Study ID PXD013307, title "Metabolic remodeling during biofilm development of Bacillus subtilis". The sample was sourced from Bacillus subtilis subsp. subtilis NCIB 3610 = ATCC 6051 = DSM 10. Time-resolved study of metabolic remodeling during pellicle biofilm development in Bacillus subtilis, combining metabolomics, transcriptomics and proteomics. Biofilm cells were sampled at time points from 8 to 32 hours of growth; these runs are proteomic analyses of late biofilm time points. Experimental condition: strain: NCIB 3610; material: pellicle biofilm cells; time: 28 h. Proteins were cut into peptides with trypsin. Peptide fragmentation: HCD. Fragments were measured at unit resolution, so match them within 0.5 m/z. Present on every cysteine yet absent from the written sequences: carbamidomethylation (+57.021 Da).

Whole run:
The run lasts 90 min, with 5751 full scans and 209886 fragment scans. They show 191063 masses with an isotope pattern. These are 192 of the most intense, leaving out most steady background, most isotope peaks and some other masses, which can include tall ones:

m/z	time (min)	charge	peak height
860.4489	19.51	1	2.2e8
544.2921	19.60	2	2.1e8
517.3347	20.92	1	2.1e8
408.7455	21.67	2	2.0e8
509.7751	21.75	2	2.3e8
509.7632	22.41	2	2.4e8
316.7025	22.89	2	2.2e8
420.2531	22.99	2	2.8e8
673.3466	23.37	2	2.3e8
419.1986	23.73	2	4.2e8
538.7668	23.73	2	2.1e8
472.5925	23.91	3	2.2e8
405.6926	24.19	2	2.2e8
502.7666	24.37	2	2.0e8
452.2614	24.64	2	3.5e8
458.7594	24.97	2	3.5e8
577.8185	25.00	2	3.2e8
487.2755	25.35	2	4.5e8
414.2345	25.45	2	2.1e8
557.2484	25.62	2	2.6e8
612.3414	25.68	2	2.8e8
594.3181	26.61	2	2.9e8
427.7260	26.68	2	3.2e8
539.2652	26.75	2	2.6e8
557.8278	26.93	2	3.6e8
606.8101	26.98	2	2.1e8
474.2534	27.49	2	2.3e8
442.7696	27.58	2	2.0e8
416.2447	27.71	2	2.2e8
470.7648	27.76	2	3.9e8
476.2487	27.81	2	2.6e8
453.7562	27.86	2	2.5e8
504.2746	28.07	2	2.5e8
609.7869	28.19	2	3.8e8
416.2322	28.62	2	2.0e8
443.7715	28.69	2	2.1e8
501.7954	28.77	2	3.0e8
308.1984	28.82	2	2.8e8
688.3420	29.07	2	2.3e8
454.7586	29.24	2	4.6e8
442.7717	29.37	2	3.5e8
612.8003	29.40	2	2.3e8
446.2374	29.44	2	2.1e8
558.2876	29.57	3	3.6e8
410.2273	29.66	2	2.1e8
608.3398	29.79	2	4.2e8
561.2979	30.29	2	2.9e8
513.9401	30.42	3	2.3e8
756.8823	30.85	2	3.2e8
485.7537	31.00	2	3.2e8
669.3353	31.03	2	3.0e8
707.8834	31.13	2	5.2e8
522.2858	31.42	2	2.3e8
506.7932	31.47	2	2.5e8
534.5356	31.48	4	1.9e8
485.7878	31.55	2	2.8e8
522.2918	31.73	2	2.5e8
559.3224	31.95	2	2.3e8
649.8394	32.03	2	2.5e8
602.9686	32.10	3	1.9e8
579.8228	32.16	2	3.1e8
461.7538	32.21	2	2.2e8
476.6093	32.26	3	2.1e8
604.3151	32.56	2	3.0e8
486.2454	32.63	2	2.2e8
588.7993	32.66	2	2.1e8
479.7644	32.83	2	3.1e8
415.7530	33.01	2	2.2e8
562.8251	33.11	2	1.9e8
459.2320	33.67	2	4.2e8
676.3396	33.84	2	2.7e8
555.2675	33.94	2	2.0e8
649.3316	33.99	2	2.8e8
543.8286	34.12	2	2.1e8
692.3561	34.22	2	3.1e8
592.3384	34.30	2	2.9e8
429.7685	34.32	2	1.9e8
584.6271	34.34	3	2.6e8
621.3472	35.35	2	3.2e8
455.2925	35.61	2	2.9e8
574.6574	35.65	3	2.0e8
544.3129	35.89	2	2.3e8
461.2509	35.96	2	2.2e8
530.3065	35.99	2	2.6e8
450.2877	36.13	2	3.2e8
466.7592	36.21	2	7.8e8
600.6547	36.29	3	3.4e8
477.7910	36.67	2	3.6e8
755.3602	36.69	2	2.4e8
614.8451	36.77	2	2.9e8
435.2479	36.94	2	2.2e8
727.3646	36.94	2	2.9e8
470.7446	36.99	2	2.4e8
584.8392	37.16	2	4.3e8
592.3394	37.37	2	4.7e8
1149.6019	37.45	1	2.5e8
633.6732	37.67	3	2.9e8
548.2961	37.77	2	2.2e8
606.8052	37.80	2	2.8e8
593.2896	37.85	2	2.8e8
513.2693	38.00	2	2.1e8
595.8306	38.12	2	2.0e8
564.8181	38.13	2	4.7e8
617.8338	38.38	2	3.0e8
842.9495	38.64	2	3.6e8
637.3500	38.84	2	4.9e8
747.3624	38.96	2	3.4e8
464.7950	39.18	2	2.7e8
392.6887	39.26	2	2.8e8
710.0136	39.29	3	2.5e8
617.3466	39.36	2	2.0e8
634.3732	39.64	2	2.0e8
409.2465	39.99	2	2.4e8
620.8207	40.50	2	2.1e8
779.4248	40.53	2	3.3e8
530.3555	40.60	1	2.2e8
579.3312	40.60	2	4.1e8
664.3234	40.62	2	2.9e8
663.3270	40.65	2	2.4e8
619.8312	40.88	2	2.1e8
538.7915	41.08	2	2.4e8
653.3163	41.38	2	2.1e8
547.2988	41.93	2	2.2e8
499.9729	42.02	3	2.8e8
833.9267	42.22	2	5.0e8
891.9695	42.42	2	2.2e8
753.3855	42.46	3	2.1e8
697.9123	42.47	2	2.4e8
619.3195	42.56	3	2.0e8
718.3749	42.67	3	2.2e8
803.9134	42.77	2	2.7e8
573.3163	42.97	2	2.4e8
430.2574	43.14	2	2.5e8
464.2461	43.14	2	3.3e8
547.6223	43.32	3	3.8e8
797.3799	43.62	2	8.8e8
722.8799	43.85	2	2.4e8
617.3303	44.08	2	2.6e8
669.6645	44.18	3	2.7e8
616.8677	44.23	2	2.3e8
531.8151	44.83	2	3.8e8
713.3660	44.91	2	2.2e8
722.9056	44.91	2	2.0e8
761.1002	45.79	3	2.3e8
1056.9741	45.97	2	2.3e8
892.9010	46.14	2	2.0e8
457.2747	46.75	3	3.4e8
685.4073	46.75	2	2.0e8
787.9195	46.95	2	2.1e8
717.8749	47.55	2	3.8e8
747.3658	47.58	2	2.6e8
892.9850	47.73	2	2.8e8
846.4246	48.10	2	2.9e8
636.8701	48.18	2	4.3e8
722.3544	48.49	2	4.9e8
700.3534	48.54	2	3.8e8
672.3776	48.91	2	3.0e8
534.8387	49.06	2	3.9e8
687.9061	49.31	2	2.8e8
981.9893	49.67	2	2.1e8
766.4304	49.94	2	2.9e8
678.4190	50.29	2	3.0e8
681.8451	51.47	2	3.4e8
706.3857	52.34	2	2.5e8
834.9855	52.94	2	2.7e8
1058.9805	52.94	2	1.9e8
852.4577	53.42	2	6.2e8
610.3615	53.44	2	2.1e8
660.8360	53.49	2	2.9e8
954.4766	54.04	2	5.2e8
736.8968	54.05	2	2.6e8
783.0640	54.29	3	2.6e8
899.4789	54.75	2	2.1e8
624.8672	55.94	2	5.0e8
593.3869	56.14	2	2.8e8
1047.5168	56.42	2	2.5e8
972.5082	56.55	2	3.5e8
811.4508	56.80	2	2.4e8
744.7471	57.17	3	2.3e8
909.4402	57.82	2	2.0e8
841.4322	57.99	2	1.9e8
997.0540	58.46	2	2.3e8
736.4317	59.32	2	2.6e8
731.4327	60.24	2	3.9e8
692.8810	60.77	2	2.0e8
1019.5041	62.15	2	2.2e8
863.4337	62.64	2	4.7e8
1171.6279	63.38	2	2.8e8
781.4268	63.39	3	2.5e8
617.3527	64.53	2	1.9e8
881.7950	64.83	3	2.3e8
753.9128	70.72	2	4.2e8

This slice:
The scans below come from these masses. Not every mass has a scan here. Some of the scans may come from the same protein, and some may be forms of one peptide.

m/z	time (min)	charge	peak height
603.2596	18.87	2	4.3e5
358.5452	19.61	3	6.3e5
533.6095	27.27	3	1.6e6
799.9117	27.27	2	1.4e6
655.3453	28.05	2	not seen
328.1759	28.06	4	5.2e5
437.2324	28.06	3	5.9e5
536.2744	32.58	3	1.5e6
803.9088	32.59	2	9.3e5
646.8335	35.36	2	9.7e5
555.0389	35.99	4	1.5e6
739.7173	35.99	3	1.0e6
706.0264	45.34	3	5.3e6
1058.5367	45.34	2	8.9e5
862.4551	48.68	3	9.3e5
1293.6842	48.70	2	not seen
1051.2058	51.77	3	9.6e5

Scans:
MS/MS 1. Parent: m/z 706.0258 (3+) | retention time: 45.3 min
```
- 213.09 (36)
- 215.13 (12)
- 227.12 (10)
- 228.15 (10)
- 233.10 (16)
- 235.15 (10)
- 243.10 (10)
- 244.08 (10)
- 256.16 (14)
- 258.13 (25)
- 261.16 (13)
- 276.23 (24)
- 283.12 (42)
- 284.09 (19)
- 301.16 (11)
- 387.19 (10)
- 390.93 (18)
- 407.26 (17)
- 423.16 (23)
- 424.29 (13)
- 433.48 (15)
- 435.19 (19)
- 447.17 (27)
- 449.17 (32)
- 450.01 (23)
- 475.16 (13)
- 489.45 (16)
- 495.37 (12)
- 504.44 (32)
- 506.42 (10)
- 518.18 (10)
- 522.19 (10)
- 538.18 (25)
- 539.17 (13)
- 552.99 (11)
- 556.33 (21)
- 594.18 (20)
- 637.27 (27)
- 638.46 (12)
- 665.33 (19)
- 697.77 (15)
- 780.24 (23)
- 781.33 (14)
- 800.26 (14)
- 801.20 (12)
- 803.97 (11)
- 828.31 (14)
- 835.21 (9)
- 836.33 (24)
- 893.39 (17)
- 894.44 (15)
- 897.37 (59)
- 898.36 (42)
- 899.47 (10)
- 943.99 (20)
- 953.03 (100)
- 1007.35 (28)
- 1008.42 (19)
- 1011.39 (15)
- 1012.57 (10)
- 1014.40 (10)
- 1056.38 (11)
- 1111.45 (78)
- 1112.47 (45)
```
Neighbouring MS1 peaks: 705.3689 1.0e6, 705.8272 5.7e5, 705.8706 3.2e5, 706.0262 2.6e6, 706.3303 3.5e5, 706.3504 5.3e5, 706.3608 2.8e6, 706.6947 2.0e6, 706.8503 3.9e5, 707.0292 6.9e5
Fragment annotation:
213.09  b2+
258.13  y2-H2O+
276.23  y2+
423.16  y3+
449.17  y7++
506.42  y8++
538.18  y4+
637.27  y5+
638.46  y5+ isotope
800.26  y6+
803.97  y13++
897.37  y7+
898.36  y7+ isotope
1011.39  y8+
1012.57  y8+ isotope
Sequences that fit:
* LVPSLHSEELNPYVDFEK	secure, 99%
From: Polyketide synthase PksL (pksL, Q05470)

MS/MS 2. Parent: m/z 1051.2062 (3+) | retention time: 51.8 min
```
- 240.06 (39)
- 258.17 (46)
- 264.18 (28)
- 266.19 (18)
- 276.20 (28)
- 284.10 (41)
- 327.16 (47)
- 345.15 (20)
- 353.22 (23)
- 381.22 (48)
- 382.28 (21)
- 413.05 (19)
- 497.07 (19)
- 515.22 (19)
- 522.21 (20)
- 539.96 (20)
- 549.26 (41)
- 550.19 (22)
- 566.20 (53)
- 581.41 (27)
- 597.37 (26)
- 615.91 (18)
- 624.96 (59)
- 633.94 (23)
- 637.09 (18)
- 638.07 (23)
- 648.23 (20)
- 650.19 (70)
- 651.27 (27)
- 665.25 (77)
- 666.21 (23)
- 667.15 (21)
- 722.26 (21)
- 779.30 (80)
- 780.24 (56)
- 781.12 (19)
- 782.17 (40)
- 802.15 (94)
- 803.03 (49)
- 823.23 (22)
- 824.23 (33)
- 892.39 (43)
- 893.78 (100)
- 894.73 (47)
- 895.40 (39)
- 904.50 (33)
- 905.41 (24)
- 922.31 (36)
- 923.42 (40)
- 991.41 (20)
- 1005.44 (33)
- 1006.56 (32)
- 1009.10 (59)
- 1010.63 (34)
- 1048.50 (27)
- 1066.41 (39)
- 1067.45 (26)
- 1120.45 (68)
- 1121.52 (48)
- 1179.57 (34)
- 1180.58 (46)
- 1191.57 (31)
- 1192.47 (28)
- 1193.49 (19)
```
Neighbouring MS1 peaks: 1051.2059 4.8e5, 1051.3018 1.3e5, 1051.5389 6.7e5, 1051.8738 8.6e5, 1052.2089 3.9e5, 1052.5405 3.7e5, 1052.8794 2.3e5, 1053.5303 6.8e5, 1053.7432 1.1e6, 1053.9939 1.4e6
Fragment annotation:
276.20  y2+
549.26  y4+
566.20  b6+
633.94  b14++
648.23  b7-NH3+
650.19  y5+
651.27  y5+ isotope
665.25  b7+
666.21  b7+ isotope
722.26  b8+
779.30  y6+
823.23  b9+
824.23  b18++
892.39  y7+
893.78  y16++
922.31  b10+
991.41  b11-H2O+
1005.44  y8+
1048.50  b12-H2O+
1066.41  b12+
1067.45  b12+ isotope
1120.45  y9+
1121.52  y9+ isotope
1179.57  b13+
1191.57  y10+
1192.47  y10+ isotope
Sequences that fit:
* GSAVNHVGTVSGISVPSPVSQADLIETCLEK	secure, 99%
From: Polyketide synthase PksL (pksL, Q05470)

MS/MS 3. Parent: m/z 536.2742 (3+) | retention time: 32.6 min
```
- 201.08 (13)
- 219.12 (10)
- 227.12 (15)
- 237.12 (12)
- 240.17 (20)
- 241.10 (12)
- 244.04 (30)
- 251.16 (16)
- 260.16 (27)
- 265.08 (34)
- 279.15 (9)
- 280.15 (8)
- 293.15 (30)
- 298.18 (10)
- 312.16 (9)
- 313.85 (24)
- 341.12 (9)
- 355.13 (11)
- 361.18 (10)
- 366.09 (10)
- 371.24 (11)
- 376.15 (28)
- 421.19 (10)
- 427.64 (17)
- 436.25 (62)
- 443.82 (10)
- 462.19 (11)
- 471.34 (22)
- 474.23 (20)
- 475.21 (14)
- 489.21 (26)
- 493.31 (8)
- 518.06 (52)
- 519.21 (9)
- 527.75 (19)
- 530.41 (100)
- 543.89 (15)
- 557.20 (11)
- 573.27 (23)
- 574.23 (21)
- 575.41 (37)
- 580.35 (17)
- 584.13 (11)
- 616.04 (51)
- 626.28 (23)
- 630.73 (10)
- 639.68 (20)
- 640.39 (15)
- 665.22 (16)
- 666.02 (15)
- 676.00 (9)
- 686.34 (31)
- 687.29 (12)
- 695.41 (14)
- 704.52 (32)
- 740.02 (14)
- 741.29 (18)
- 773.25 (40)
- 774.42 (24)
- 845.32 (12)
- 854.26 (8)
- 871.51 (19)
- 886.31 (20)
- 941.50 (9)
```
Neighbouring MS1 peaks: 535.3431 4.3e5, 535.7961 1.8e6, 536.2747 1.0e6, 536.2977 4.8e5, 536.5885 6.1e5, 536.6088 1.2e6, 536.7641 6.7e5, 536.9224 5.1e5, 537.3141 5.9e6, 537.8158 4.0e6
Fragment annotation:
260.16  y2+
312.16  b3-NH3+
489.21  y8++
518.06  y9++
530.41  p-H2O+++
573.27  b5+
575.41  y10++
616.04  b11-H2O++
704.52  y12++
740.02  y13++
Sequences that fit:
* QAEEDGDRIYAVIK	secure, 98%
From: Polyketide synthase PksL (pksL, Q05470)

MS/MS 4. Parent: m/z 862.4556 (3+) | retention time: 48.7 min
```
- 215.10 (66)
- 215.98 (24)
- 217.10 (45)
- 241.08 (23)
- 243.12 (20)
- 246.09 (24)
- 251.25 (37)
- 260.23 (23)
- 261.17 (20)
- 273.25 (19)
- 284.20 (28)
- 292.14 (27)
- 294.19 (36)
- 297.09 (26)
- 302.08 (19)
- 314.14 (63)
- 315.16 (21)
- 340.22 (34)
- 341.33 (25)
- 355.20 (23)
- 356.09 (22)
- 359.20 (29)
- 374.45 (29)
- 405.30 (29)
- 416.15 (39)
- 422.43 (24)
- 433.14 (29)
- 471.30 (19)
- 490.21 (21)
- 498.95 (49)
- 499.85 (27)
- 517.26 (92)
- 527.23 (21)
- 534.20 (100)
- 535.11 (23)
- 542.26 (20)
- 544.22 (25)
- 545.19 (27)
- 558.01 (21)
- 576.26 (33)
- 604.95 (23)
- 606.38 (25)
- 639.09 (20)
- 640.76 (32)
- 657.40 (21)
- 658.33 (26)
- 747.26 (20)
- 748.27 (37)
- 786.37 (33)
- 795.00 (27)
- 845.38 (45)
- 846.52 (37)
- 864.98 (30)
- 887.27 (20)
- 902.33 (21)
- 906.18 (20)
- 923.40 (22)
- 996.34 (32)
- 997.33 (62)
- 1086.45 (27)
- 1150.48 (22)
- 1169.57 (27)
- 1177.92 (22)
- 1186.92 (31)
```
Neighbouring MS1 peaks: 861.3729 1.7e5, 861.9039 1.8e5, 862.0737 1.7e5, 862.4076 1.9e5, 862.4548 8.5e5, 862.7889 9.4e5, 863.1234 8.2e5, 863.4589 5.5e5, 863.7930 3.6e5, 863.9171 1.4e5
Fragment annotation:
215.10  b2+
246.09  y2+
302.08  b3+
359.20  y3+
416.15  y4+
498.95  y9++
527.23  y5-NH3+
544.22  y5+
657.40  y6+
786.37  y7+
996.34  y9+
Sequences that fit:
* TISYVEAHGTGTSLGDPIEIQGLVK	probable, 90%
From: Polyketide synthase PksL (pksL, Q05470)

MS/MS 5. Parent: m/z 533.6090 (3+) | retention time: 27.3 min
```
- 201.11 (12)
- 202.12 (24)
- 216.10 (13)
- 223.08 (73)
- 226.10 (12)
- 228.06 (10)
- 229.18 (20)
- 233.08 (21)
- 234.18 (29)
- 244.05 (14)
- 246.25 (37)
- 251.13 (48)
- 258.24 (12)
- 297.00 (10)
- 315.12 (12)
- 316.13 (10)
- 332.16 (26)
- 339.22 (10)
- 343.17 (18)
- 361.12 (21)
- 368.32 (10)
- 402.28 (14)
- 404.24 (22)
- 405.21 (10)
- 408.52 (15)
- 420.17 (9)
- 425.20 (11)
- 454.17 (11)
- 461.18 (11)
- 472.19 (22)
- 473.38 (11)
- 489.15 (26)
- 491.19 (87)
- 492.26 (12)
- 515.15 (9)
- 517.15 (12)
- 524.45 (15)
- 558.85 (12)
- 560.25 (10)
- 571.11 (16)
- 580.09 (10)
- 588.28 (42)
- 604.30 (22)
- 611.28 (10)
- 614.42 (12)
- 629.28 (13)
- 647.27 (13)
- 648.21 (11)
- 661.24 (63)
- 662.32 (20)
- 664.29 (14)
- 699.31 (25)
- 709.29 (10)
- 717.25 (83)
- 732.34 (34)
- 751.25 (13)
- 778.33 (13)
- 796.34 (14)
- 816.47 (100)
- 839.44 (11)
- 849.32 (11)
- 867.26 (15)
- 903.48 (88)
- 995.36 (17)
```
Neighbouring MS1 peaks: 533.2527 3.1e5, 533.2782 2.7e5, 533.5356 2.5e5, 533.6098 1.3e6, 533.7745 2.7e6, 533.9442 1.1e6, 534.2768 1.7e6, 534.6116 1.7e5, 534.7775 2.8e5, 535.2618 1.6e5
Fragment annotation:
202.12  b2+
216.10  y2-H2O+
234.18  y2+
246.25  y5++
315.12  b3+
402.28  y9++
404.24  y4+
491.19  y5+
492.26  y5+ isotope
604.30  y6+
614.42  y13++
661.24  y7+
662.32  y7+ isotope
699.31  y15++
709.29  b7+
732.34  y8+
778.33  b8-H2O+
796.34  b8+
849.32  b9-H2O+
867.26  b9+
995.36  b11+
Sequences that fit:
* SNIGHAESAAGISGLSK	secure, 99%
From: Polyketide synthase PksL (pksL, Q05470)

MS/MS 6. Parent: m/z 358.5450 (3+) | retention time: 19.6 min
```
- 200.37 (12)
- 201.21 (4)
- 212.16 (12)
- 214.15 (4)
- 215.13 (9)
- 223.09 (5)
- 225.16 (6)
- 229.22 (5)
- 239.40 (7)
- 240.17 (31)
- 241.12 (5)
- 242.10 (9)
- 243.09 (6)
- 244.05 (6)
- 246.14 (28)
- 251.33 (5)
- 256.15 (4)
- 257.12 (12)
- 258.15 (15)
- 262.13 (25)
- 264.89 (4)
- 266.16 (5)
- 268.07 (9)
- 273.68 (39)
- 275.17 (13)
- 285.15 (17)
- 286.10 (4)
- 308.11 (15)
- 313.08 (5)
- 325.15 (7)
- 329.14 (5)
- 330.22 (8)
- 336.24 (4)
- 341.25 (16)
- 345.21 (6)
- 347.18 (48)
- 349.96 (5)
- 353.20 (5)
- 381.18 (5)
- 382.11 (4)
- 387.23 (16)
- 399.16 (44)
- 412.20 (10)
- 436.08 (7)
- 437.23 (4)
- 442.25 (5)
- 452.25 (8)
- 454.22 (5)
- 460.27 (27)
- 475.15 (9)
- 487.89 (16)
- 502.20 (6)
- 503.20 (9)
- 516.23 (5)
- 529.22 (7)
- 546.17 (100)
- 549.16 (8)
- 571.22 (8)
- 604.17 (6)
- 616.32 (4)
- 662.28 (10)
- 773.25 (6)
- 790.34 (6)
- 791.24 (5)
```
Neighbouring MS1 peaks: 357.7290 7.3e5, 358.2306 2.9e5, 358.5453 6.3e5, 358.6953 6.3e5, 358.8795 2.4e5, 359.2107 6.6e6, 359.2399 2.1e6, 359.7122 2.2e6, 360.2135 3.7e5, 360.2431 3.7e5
Fragment annotation:
256.15  a3+
257.12  y2-H2O+
275.17  y2+
412.20  y3+ or b4+
452.25  y7++
487.89  y8++
549.16  y4+
662.28  y5+ or b6+
790.34  y6+
Sequences that fit:
* VALQLHHQK	probable, 90%
From: Polyketide synthase PksL (pksL, Q05470)

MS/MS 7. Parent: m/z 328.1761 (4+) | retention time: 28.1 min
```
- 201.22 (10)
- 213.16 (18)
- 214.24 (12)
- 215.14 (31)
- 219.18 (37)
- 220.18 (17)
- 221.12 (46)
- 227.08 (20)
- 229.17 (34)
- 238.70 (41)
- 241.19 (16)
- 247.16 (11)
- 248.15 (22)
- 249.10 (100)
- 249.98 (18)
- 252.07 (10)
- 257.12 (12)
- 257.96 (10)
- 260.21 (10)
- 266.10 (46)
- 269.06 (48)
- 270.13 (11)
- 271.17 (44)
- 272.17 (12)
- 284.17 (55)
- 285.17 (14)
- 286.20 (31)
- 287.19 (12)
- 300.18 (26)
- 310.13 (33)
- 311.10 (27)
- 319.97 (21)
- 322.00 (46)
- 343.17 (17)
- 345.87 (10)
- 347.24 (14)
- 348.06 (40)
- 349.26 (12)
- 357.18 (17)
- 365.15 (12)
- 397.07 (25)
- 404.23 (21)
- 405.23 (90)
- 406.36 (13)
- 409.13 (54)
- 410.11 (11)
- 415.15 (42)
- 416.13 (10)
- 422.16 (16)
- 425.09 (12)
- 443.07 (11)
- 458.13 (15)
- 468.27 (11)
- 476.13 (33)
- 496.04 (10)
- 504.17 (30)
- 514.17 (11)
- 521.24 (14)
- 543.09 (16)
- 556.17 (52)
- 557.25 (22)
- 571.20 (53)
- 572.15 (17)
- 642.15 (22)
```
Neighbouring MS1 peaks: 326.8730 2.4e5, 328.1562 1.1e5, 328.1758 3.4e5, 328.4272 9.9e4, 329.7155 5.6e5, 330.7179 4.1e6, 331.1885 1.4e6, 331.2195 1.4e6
Fragment annotation:
266.10  b2+
284.17  y2+
322.00  y6++
365.15  b3+
415.15  y3+
416.13  y3+ isotope
422.16  b4+
514.17  y4+
521.24  b5+
571.20  y5+
572.15  y5+ isotope
642.15  y6+
Sequences that fit:
* QHVGVFAGVMHK	secure, 99%
From: Polyketide synthase PksL (pksL, Q05470) (or a close relative)

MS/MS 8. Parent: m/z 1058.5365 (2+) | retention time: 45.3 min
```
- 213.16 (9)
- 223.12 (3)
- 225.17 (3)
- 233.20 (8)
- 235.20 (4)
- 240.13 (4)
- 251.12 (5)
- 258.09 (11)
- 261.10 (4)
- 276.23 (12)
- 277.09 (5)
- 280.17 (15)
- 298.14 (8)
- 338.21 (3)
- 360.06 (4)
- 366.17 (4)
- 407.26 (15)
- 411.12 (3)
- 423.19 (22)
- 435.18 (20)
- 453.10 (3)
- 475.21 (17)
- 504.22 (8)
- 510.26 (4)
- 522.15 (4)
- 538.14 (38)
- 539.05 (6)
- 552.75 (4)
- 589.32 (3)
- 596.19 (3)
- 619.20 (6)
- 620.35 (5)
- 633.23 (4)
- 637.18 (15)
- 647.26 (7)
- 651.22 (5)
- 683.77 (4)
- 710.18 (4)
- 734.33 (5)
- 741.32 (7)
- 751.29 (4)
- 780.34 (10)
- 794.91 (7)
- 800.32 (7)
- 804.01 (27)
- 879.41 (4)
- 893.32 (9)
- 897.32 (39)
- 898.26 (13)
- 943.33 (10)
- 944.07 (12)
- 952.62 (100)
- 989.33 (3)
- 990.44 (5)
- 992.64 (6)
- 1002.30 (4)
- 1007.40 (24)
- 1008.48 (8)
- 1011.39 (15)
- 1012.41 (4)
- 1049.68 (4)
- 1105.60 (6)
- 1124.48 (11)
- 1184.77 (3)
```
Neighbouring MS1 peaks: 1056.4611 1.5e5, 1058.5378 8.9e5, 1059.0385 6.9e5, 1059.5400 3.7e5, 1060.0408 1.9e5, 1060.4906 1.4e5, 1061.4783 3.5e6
The same neutral mass as scan 1, in a different charge state and at about the same time. The peaks in common include scan 1's y2+, y3+, y4+, y5+, y6+, y7+, y8+ and y13++.
Fragment annotation:
213.16  b2+
258.09  y2-H2O+
276.23  y2+
423.19  y3+
510.26  b5+
538.14  y4+
539.05  y4+ isotope
637.18  y5+
647.26  b6+
734.33  b7+
800.32  y6+
804.01  y13++
879.41  y7-H2O+
897.32  y7+
898.26  y7+ isotope
943.33  y16-H2O++
952.62  y16++
1011.39  y8+
1012.41  y8+ isotope
1105.60  b10+
1124.48  y9+
Sequences that fit:
* LVPSLHSEELNPYVDFEK	secure, 99%
From: Polyketide synthase PksL (pksL, Q05470)

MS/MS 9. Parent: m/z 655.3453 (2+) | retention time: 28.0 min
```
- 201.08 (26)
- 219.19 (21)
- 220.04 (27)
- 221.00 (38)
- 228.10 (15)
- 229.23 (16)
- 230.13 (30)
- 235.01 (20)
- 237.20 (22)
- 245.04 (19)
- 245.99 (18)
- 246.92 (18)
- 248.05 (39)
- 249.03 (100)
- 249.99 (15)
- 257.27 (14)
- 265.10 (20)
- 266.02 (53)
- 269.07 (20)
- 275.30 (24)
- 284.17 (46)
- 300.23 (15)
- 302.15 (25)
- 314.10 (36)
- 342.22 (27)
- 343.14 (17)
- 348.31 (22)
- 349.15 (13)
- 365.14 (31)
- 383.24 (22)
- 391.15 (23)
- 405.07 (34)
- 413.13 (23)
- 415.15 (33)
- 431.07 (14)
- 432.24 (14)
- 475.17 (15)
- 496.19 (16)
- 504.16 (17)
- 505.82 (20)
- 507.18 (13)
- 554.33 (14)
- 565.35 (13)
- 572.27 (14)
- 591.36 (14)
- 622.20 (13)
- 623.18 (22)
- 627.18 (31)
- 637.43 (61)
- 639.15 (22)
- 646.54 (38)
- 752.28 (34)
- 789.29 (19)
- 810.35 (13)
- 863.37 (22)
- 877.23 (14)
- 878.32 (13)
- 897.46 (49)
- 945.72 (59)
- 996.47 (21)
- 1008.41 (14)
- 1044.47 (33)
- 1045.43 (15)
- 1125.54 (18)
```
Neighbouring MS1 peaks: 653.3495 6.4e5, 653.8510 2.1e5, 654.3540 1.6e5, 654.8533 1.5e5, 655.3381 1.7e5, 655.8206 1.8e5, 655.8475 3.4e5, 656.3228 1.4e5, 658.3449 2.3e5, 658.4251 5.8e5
The same neutral mass as scan 7, in a different charge state and at about the same time. Shared peaks include that scan's b2+, b3+, y2+ and y3+.
Fragment annotation:
248.05  b2-H2O+
249.03  b2-NH3+
266.02  b2+
284.17  y2+
365.14  b3+
405.07  b4-NH3+
415.15  y3+
496.19  y4-H2O+
504.16  b5-NH3+
591.36  y11++
646.54  p-H2O++
789.29  y7+
1008.41  b10-H2O+
1044.47  y10+
1045.43  y10+ isotope
Sequences that fit:
* QHVGVFAGVMHK	secure, 99%
From: Polyketide synthase PksL (pksL, Q05470) (or a close relative)

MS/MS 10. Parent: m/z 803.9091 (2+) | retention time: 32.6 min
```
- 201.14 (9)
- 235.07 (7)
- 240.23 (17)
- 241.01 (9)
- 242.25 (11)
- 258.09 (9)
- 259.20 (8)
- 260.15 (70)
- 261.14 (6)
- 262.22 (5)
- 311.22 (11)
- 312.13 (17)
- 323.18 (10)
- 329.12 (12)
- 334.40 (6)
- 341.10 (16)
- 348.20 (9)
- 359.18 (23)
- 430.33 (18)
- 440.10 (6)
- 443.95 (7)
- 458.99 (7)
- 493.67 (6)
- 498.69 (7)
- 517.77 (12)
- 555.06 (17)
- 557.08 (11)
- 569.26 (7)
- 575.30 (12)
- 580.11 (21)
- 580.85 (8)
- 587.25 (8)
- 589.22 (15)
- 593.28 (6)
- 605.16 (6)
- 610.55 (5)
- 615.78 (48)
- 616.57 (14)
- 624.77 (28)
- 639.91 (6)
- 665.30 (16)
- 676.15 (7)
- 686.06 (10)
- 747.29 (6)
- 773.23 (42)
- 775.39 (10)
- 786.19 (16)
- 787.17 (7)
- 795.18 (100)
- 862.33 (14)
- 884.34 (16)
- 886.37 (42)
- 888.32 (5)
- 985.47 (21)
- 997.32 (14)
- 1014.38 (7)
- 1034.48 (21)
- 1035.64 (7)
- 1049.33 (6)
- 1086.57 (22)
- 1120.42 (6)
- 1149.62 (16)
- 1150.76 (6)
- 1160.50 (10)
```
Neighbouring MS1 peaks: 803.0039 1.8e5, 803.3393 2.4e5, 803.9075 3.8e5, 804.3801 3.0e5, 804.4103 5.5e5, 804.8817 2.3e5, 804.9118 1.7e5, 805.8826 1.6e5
Fragment annotation:
242.25  y2-H2O+
260.15  y2+
311.22  b3-H2O+
312.13  b3-NH3+
329.12  b3+
341.10  y3-H2O+
359.18  y3+
430.33  y4+
440.10  b4-H2O+
517.77  y9++
555.06  b5-H2O+
575.30  y5-H2O+ or y10++
589.22  b10++
593.28  y5+
615.78  b11-H2O++
624.77  b11++
639.91  y11++
795.18  p-H2O++
862.33  y7+
884.34  b8-NH3+
997.32  b9-NH3+
1014.38  b9+
1034.48  y9+
1035.64  y9+ isotope
1149.62  y10+
1150.76  y10+ isotope
1160.50  b10-NH3+
Sequences that fit:
* QAEEDGDRIYAVIK	probable, 95%
From: Polyketide synthase PksL (pksL, Q05470)

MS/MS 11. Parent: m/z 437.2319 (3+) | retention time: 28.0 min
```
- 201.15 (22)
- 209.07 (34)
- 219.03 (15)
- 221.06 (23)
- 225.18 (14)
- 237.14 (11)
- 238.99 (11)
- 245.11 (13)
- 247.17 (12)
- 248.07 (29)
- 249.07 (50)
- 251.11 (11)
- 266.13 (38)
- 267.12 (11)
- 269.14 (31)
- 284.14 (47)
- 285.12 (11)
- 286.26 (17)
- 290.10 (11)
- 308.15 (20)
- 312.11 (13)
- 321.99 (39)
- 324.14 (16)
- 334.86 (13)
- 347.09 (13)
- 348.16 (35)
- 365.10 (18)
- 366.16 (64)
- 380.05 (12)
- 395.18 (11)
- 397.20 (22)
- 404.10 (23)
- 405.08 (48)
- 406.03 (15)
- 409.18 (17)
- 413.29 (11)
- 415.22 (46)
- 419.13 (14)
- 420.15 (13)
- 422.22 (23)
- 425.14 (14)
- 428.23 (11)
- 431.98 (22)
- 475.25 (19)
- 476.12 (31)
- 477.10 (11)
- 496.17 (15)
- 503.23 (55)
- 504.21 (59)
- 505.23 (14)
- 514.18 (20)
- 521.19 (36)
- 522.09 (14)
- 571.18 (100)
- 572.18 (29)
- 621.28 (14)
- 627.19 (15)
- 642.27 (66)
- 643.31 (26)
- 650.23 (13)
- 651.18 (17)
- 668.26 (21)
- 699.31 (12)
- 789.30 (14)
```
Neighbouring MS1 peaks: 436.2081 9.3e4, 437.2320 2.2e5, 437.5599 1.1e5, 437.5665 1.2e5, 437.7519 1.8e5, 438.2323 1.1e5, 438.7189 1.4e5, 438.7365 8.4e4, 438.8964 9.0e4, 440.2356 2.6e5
The same neutral mass as scan 7, at another charge and at about the same time. The peaks in common include scan 7's b3+, b4+, b5+, y2+, y3+, y5+, y6+ and y6++.
Fragment annotation:
248.07  b2-H2O+
249.07  b2-NH3+
266.13  b2+
284.14  y2+
321.99  y6++
334.86  b6++
365.10  b3+
395.18  y7++
397.20  y3-H2O+
415.22  y3+
422.22  b4+
503.23  b5-H2O+
504.21  b5-NH3+
505.23  b5-NH3+ isotope
521.19  b5+
522.09  b5+ isotope
571.18  y5+
572.18  y5+ isotope
642.27  y6+
643.31  y6+ isotope
668.26  b6+
789.30  y7+
Sequences that fit:
* QHVGVFAGVMHK	secure, 99%
From: Polyketide synthase PksL (pksL, Q05470) (or a close relative)

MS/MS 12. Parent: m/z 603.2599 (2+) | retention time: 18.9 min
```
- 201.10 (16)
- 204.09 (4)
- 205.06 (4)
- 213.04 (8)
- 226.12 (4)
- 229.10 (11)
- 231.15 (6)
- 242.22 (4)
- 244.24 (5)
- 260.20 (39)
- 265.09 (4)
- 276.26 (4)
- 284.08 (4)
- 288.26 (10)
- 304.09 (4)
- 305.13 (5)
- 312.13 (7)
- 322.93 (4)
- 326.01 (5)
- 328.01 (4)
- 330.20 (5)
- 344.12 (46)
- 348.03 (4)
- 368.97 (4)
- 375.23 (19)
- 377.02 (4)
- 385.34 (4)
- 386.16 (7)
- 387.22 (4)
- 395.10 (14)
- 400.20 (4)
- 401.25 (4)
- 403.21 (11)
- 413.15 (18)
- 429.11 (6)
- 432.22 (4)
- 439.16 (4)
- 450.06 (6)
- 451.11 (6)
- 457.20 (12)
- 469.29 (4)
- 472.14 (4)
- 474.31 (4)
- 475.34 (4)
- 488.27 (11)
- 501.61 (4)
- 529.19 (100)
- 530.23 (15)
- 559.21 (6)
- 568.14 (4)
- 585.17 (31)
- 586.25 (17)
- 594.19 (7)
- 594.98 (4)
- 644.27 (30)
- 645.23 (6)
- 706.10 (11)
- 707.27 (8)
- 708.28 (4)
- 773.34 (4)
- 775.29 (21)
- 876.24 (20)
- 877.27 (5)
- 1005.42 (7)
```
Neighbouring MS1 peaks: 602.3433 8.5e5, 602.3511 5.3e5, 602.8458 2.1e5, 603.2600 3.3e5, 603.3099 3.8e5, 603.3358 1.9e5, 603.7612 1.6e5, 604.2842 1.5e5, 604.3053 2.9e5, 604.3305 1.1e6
Fragment annotation:
201.10  b2+
304.09  y2+
312.13  b3-H2O+
330.20  b3+
403.21  a4+
413.15  b4-H2O+
432.22  y3+
529.19  y4+
530.23  y4+ isotope
644.27  y5+
645.23  y5+ isotope
775.29  y6+
876.24  y7+
877.27  y7+ isotope
1005.42  y8+
Sequences that fit:
* EAETMDPQER	secure, 99%
From: Polyketide synthase PksL (pksL, Q05470)

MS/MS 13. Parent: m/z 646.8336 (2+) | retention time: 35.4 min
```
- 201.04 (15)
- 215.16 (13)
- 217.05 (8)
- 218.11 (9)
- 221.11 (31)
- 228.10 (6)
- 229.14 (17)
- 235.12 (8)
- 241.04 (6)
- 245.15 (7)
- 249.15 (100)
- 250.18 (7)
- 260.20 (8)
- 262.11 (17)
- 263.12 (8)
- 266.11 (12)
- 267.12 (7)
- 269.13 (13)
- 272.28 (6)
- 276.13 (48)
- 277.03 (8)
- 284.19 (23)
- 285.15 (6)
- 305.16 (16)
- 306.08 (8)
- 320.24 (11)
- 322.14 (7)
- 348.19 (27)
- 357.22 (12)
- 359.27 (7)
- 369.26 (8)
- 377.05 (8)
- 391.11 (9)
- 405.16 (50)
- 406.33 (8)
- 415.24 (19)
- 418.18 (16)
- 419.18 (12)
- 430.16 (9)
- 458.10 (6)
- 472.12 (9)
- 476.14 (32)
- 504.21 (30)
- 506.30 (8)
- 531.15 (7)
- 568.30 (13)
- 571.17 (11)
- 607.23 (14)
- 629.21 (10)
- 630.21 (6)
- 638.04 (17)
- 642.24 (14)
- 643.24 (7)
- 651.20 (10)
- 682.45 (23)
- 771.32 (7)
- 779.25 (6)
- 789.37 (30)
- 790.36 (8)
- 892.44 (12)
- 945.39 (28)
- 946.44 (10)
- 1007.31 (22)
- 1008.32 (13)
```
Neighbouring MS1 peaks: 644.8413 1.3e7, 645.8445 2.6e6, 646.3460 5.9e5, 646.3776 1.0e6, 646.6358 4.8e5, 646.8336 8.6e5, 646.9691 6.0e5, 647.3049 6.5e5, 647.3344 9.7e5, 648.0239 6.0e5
Compared with scan 11, the neutral mass is about 17.02 Da lighter. The peaks in common include scan 11's y2+, y3+, y5+, y6+ and y7+. Moved by the same mass: scan 11's b2+ to 249.15, b3+ to 348.19, b4+ to 405.16, b5+ to 504.21, b6+ to 651.20.
Fragment annotation:
221.11  a2+
249.15  b2+
266.11  y2-H2O+
284.19  y2+
320.24  a3+
348.19  b3+
405.16  b4+
406.33  b4+ isotope
415.24  y3+
476.14  a5+
504.21  b5+
571.17  y5+
638.04  p-H2O++
642.24  y6+
643.24  y6+ isotope
651.20  b6+
771.32  y7-H2O+
779.25  b8+
789.37  y7+
790.36  y7+ isotope
945.39  y9+
946.44  y9+ isotope
Sequences that fit:
* (-17.03)-QHVGVFAGVMHK	secure, 99%
From: Polyketide synthase PksL (pksL, Q05470) (or a close relative)

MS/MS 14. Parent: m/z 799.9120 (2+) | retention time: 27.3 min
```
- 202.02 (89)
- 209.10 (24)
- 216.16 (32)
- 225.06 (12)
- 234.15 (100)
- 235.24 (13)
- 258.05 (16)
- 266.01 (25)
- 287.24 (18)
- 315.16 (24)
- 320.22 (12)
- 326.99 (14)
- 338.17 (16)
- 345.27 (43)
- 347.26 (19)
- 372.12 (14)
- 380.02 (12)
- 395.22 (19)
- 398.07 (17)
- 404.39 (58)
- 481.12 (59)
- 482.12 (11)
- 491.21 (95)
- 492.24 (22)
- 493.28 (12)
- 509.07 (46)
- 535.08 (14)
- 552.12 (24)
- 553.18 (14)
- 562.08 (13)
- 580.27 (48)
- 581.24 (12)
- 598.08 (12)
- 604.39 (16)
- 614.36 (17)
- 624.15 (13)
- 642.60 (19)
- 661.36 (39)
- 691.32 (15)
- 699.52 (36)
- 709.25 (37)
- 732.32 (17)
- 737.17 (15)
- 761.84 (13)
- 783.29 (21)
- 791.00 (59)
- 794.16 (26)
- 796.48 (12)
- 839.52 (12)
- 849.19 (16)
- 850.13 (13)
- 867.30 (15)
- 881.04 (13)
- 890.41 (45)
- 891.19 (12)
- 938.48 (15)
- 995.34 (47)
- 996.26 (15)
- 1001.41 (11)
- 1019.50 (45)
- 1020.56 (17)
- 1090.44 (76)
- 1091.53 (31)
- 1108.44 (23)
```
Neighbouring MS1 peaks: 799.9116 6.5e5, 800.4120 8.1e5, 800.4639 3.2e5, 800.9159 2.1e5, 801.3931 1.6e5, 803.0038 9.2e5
The same neutral mass as scan 5, at another charge and at about the same time. The peaks in common include scan 5's b11+, y2+, y5+, y6+, y7+, y8+, y13++ and y15++.
Fragment annotation:
202.02  b2+
234.15  y2+
315.16  b3+
347.26  y3+
372.12  b4+
491.21  y5+
509.07  b5+
580.27  b6+
581.24  b6+ isotope
604.39  y6+
614.36  y13++
661.36  y7+
691.32  b7-H2O+
699.52  y15++
709.25  b7+
732.32  y8+
791.00  p-H2O++
867.30  b9+
890.41  y10+
938.48  b10+
995.34  b11+
996.26  b11+ isotope
1019.50  y11+
1020.56  y11+ isotope
1090.44  y12+
1091.53  y12+ isotope
1108.44  b12+
Sequences that fit:
* SNIGHAESAAGISGLSK	secure, 99%
From: Polyketide synthase PksL (pksL, Q05470)

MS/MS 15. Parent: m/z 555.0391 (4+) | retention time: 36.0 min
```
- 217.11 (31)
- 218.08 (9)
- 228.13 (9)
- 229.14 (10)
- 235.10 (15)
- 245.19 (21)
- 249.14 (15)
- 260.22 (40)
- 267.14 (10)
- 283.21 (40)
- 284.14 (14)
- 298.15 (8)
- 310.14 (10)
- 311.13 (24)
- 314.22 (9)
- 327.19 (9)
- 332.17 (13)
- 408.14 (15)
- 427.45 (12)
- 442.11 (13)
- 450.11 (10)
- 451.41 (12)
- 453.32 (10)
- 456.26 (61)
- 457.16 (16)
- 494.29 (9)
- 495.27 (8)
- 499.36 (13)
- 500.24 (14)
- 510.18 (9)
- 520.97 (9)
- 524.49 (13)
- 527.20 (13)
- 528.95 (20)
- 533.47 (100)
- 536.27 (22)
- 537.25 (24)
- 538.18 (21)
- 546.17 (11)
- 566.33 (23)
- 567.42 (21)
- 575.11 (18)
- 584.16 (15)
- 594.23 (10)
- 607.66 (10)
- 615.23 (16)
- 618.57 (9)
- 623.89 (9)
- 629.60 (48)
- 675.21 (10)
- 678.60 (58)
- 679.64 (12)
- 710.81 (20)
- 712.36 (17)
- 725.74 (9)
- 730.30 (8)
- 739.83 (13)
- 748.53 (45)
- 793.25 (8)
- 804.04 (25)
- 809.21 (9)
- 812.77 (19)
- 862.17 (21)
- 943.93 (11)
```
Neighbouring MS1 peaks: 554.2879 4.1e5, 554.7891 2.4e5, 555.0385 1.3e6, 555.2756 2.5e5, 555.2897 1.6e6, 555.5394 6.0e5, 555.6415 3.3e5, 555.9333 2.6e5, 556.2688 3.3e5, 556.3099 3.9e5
Fragment annotation:
260.22  y2+
332.17  b3+
456.26  y4+
457.16  y4+ isotope
584.16  y5+
594.23  b5+
615.23  y10++
629.60  y15+++
678.60  y16+++
712.36  y6+
748.53  y12++
862.17  y14++
Sequences that fit:
* SPFYVQHETETWKQPVIK	secure, 99%
From: Polyketide synthase PksL (pksL, Q05470)

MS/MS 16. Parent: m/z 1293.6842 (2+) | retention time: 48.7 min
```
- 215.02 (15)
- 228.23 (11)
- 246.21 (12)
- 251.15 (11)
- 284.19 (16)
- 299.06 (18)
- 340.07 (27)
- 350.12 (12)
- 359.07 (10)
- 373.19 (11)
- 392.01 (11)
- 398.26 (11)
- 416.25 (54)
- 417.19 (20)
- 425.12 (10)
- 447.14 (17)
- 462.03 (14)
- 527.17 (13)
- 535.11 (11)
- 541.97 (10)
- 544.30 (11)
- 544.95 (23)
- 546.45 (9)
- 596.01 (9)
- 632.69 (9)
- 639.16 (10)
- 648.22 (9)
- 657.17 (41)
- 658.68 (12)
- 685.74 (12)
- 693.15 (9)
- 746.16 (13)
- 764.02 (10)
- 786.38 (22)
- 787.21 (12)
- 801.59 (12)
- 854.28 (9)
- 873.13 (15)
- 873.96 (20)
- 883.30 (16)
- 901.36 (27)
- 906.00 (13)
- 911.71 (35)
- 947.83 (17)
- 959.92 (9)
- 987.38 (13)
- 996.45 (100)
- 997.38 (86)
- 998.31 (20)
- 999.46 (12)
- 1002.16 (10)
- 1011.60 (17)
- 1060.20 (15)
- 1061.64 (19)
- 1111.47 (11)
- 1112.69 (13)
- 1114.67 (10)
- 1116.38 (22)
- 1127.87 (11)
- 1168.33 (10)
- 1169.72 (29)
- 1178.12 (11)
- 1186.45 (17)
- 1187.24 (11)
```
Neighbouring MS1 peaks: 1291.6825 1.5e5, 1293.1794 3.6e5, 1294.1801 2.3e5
Fragment annotation:
215.02  b2+
246.21  y2+
284.19  b3-H2O+
359.07  y3+
398.26  y4-H2O+
416.25  y4+
417.19  y4+ isotope
447.14  b4-H2O+
527.17  y5-NH3+
544.30  y5+
657.17  y6+
693.15  b6+
746.16  b7-H2O+
764.02  y15++ or b7+
786.38  y7+
787.21  y7+ isotope
883.30  b8-H2O+
901.36  b8+
911.71  y18++
996.45  y9+
1011.60  y20++
1111.47  y10+
1116.38  b11+
Sequences that fit:
* TISYVEAHGTGTSLGDPIEIQGLVK isolated at M+1	secure, 99%
From: Polyketide synthase PksL (pksL, Q05470)

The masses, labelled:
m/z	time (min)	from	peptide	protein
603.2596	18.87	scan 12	EAETMDPQER	pksL
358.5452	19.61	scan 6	VALQLHHQK	pksL
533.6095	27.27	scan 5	SNIGHAESAAGISGLSK	pksL
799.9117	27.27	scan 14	SNIGHAESAAGISGLSK	pksL
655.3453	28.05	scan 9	QHVGVFAGVMHK	pksL (or a close relative)
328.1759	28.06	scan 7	QHVGVFAGVMHK	pksL (or a close relative)
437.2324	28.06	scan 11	QHVGVFAGVMHK	pksL (or a close relative)
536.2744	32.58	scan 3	QAEEDGDRIYAVIK	pksL
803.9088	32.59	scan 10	QAEEDGDRIYAVIK	pksL
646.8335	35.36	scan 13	(-17.03)-QHVGVFAGVMHK	pksL (or a close relative)
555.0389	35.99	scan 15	SPFYVQHETETWKQPVIK	pksL
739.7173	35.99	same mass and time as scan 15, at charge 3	SPFYVQHETETWKQPVIK	pksL
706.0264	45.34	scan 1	LVPSLHSEELNPYVDFEK	pksL
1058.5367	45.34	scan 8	LVPSLHSEELNPYVDFEK	pksL
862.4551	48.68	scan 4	TISYVEAHGTGTSLGDPIEIQGLVK	pksL
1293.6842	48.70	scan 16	TISYVEAHGTGTSLGDPIEIQGLVK isolated at M+1	pksL
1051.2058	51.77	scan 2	GSAVNHVGTVSGISVPSPVSQADLIETCLEK	pksL

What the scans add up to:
- Scans 1, 2, 3, 4, 5, 6, 7, 8, 9, 10, 11, 12, 13, 14, 15 and 16: 9 peptides of Polyketide synthase PksL (pksL, Q05470). These scans cover residues 513-522, 552-563, 686-730, 737-761 and 780-841 of its 4538 residues. 1 of the peptides could also come from a close relative.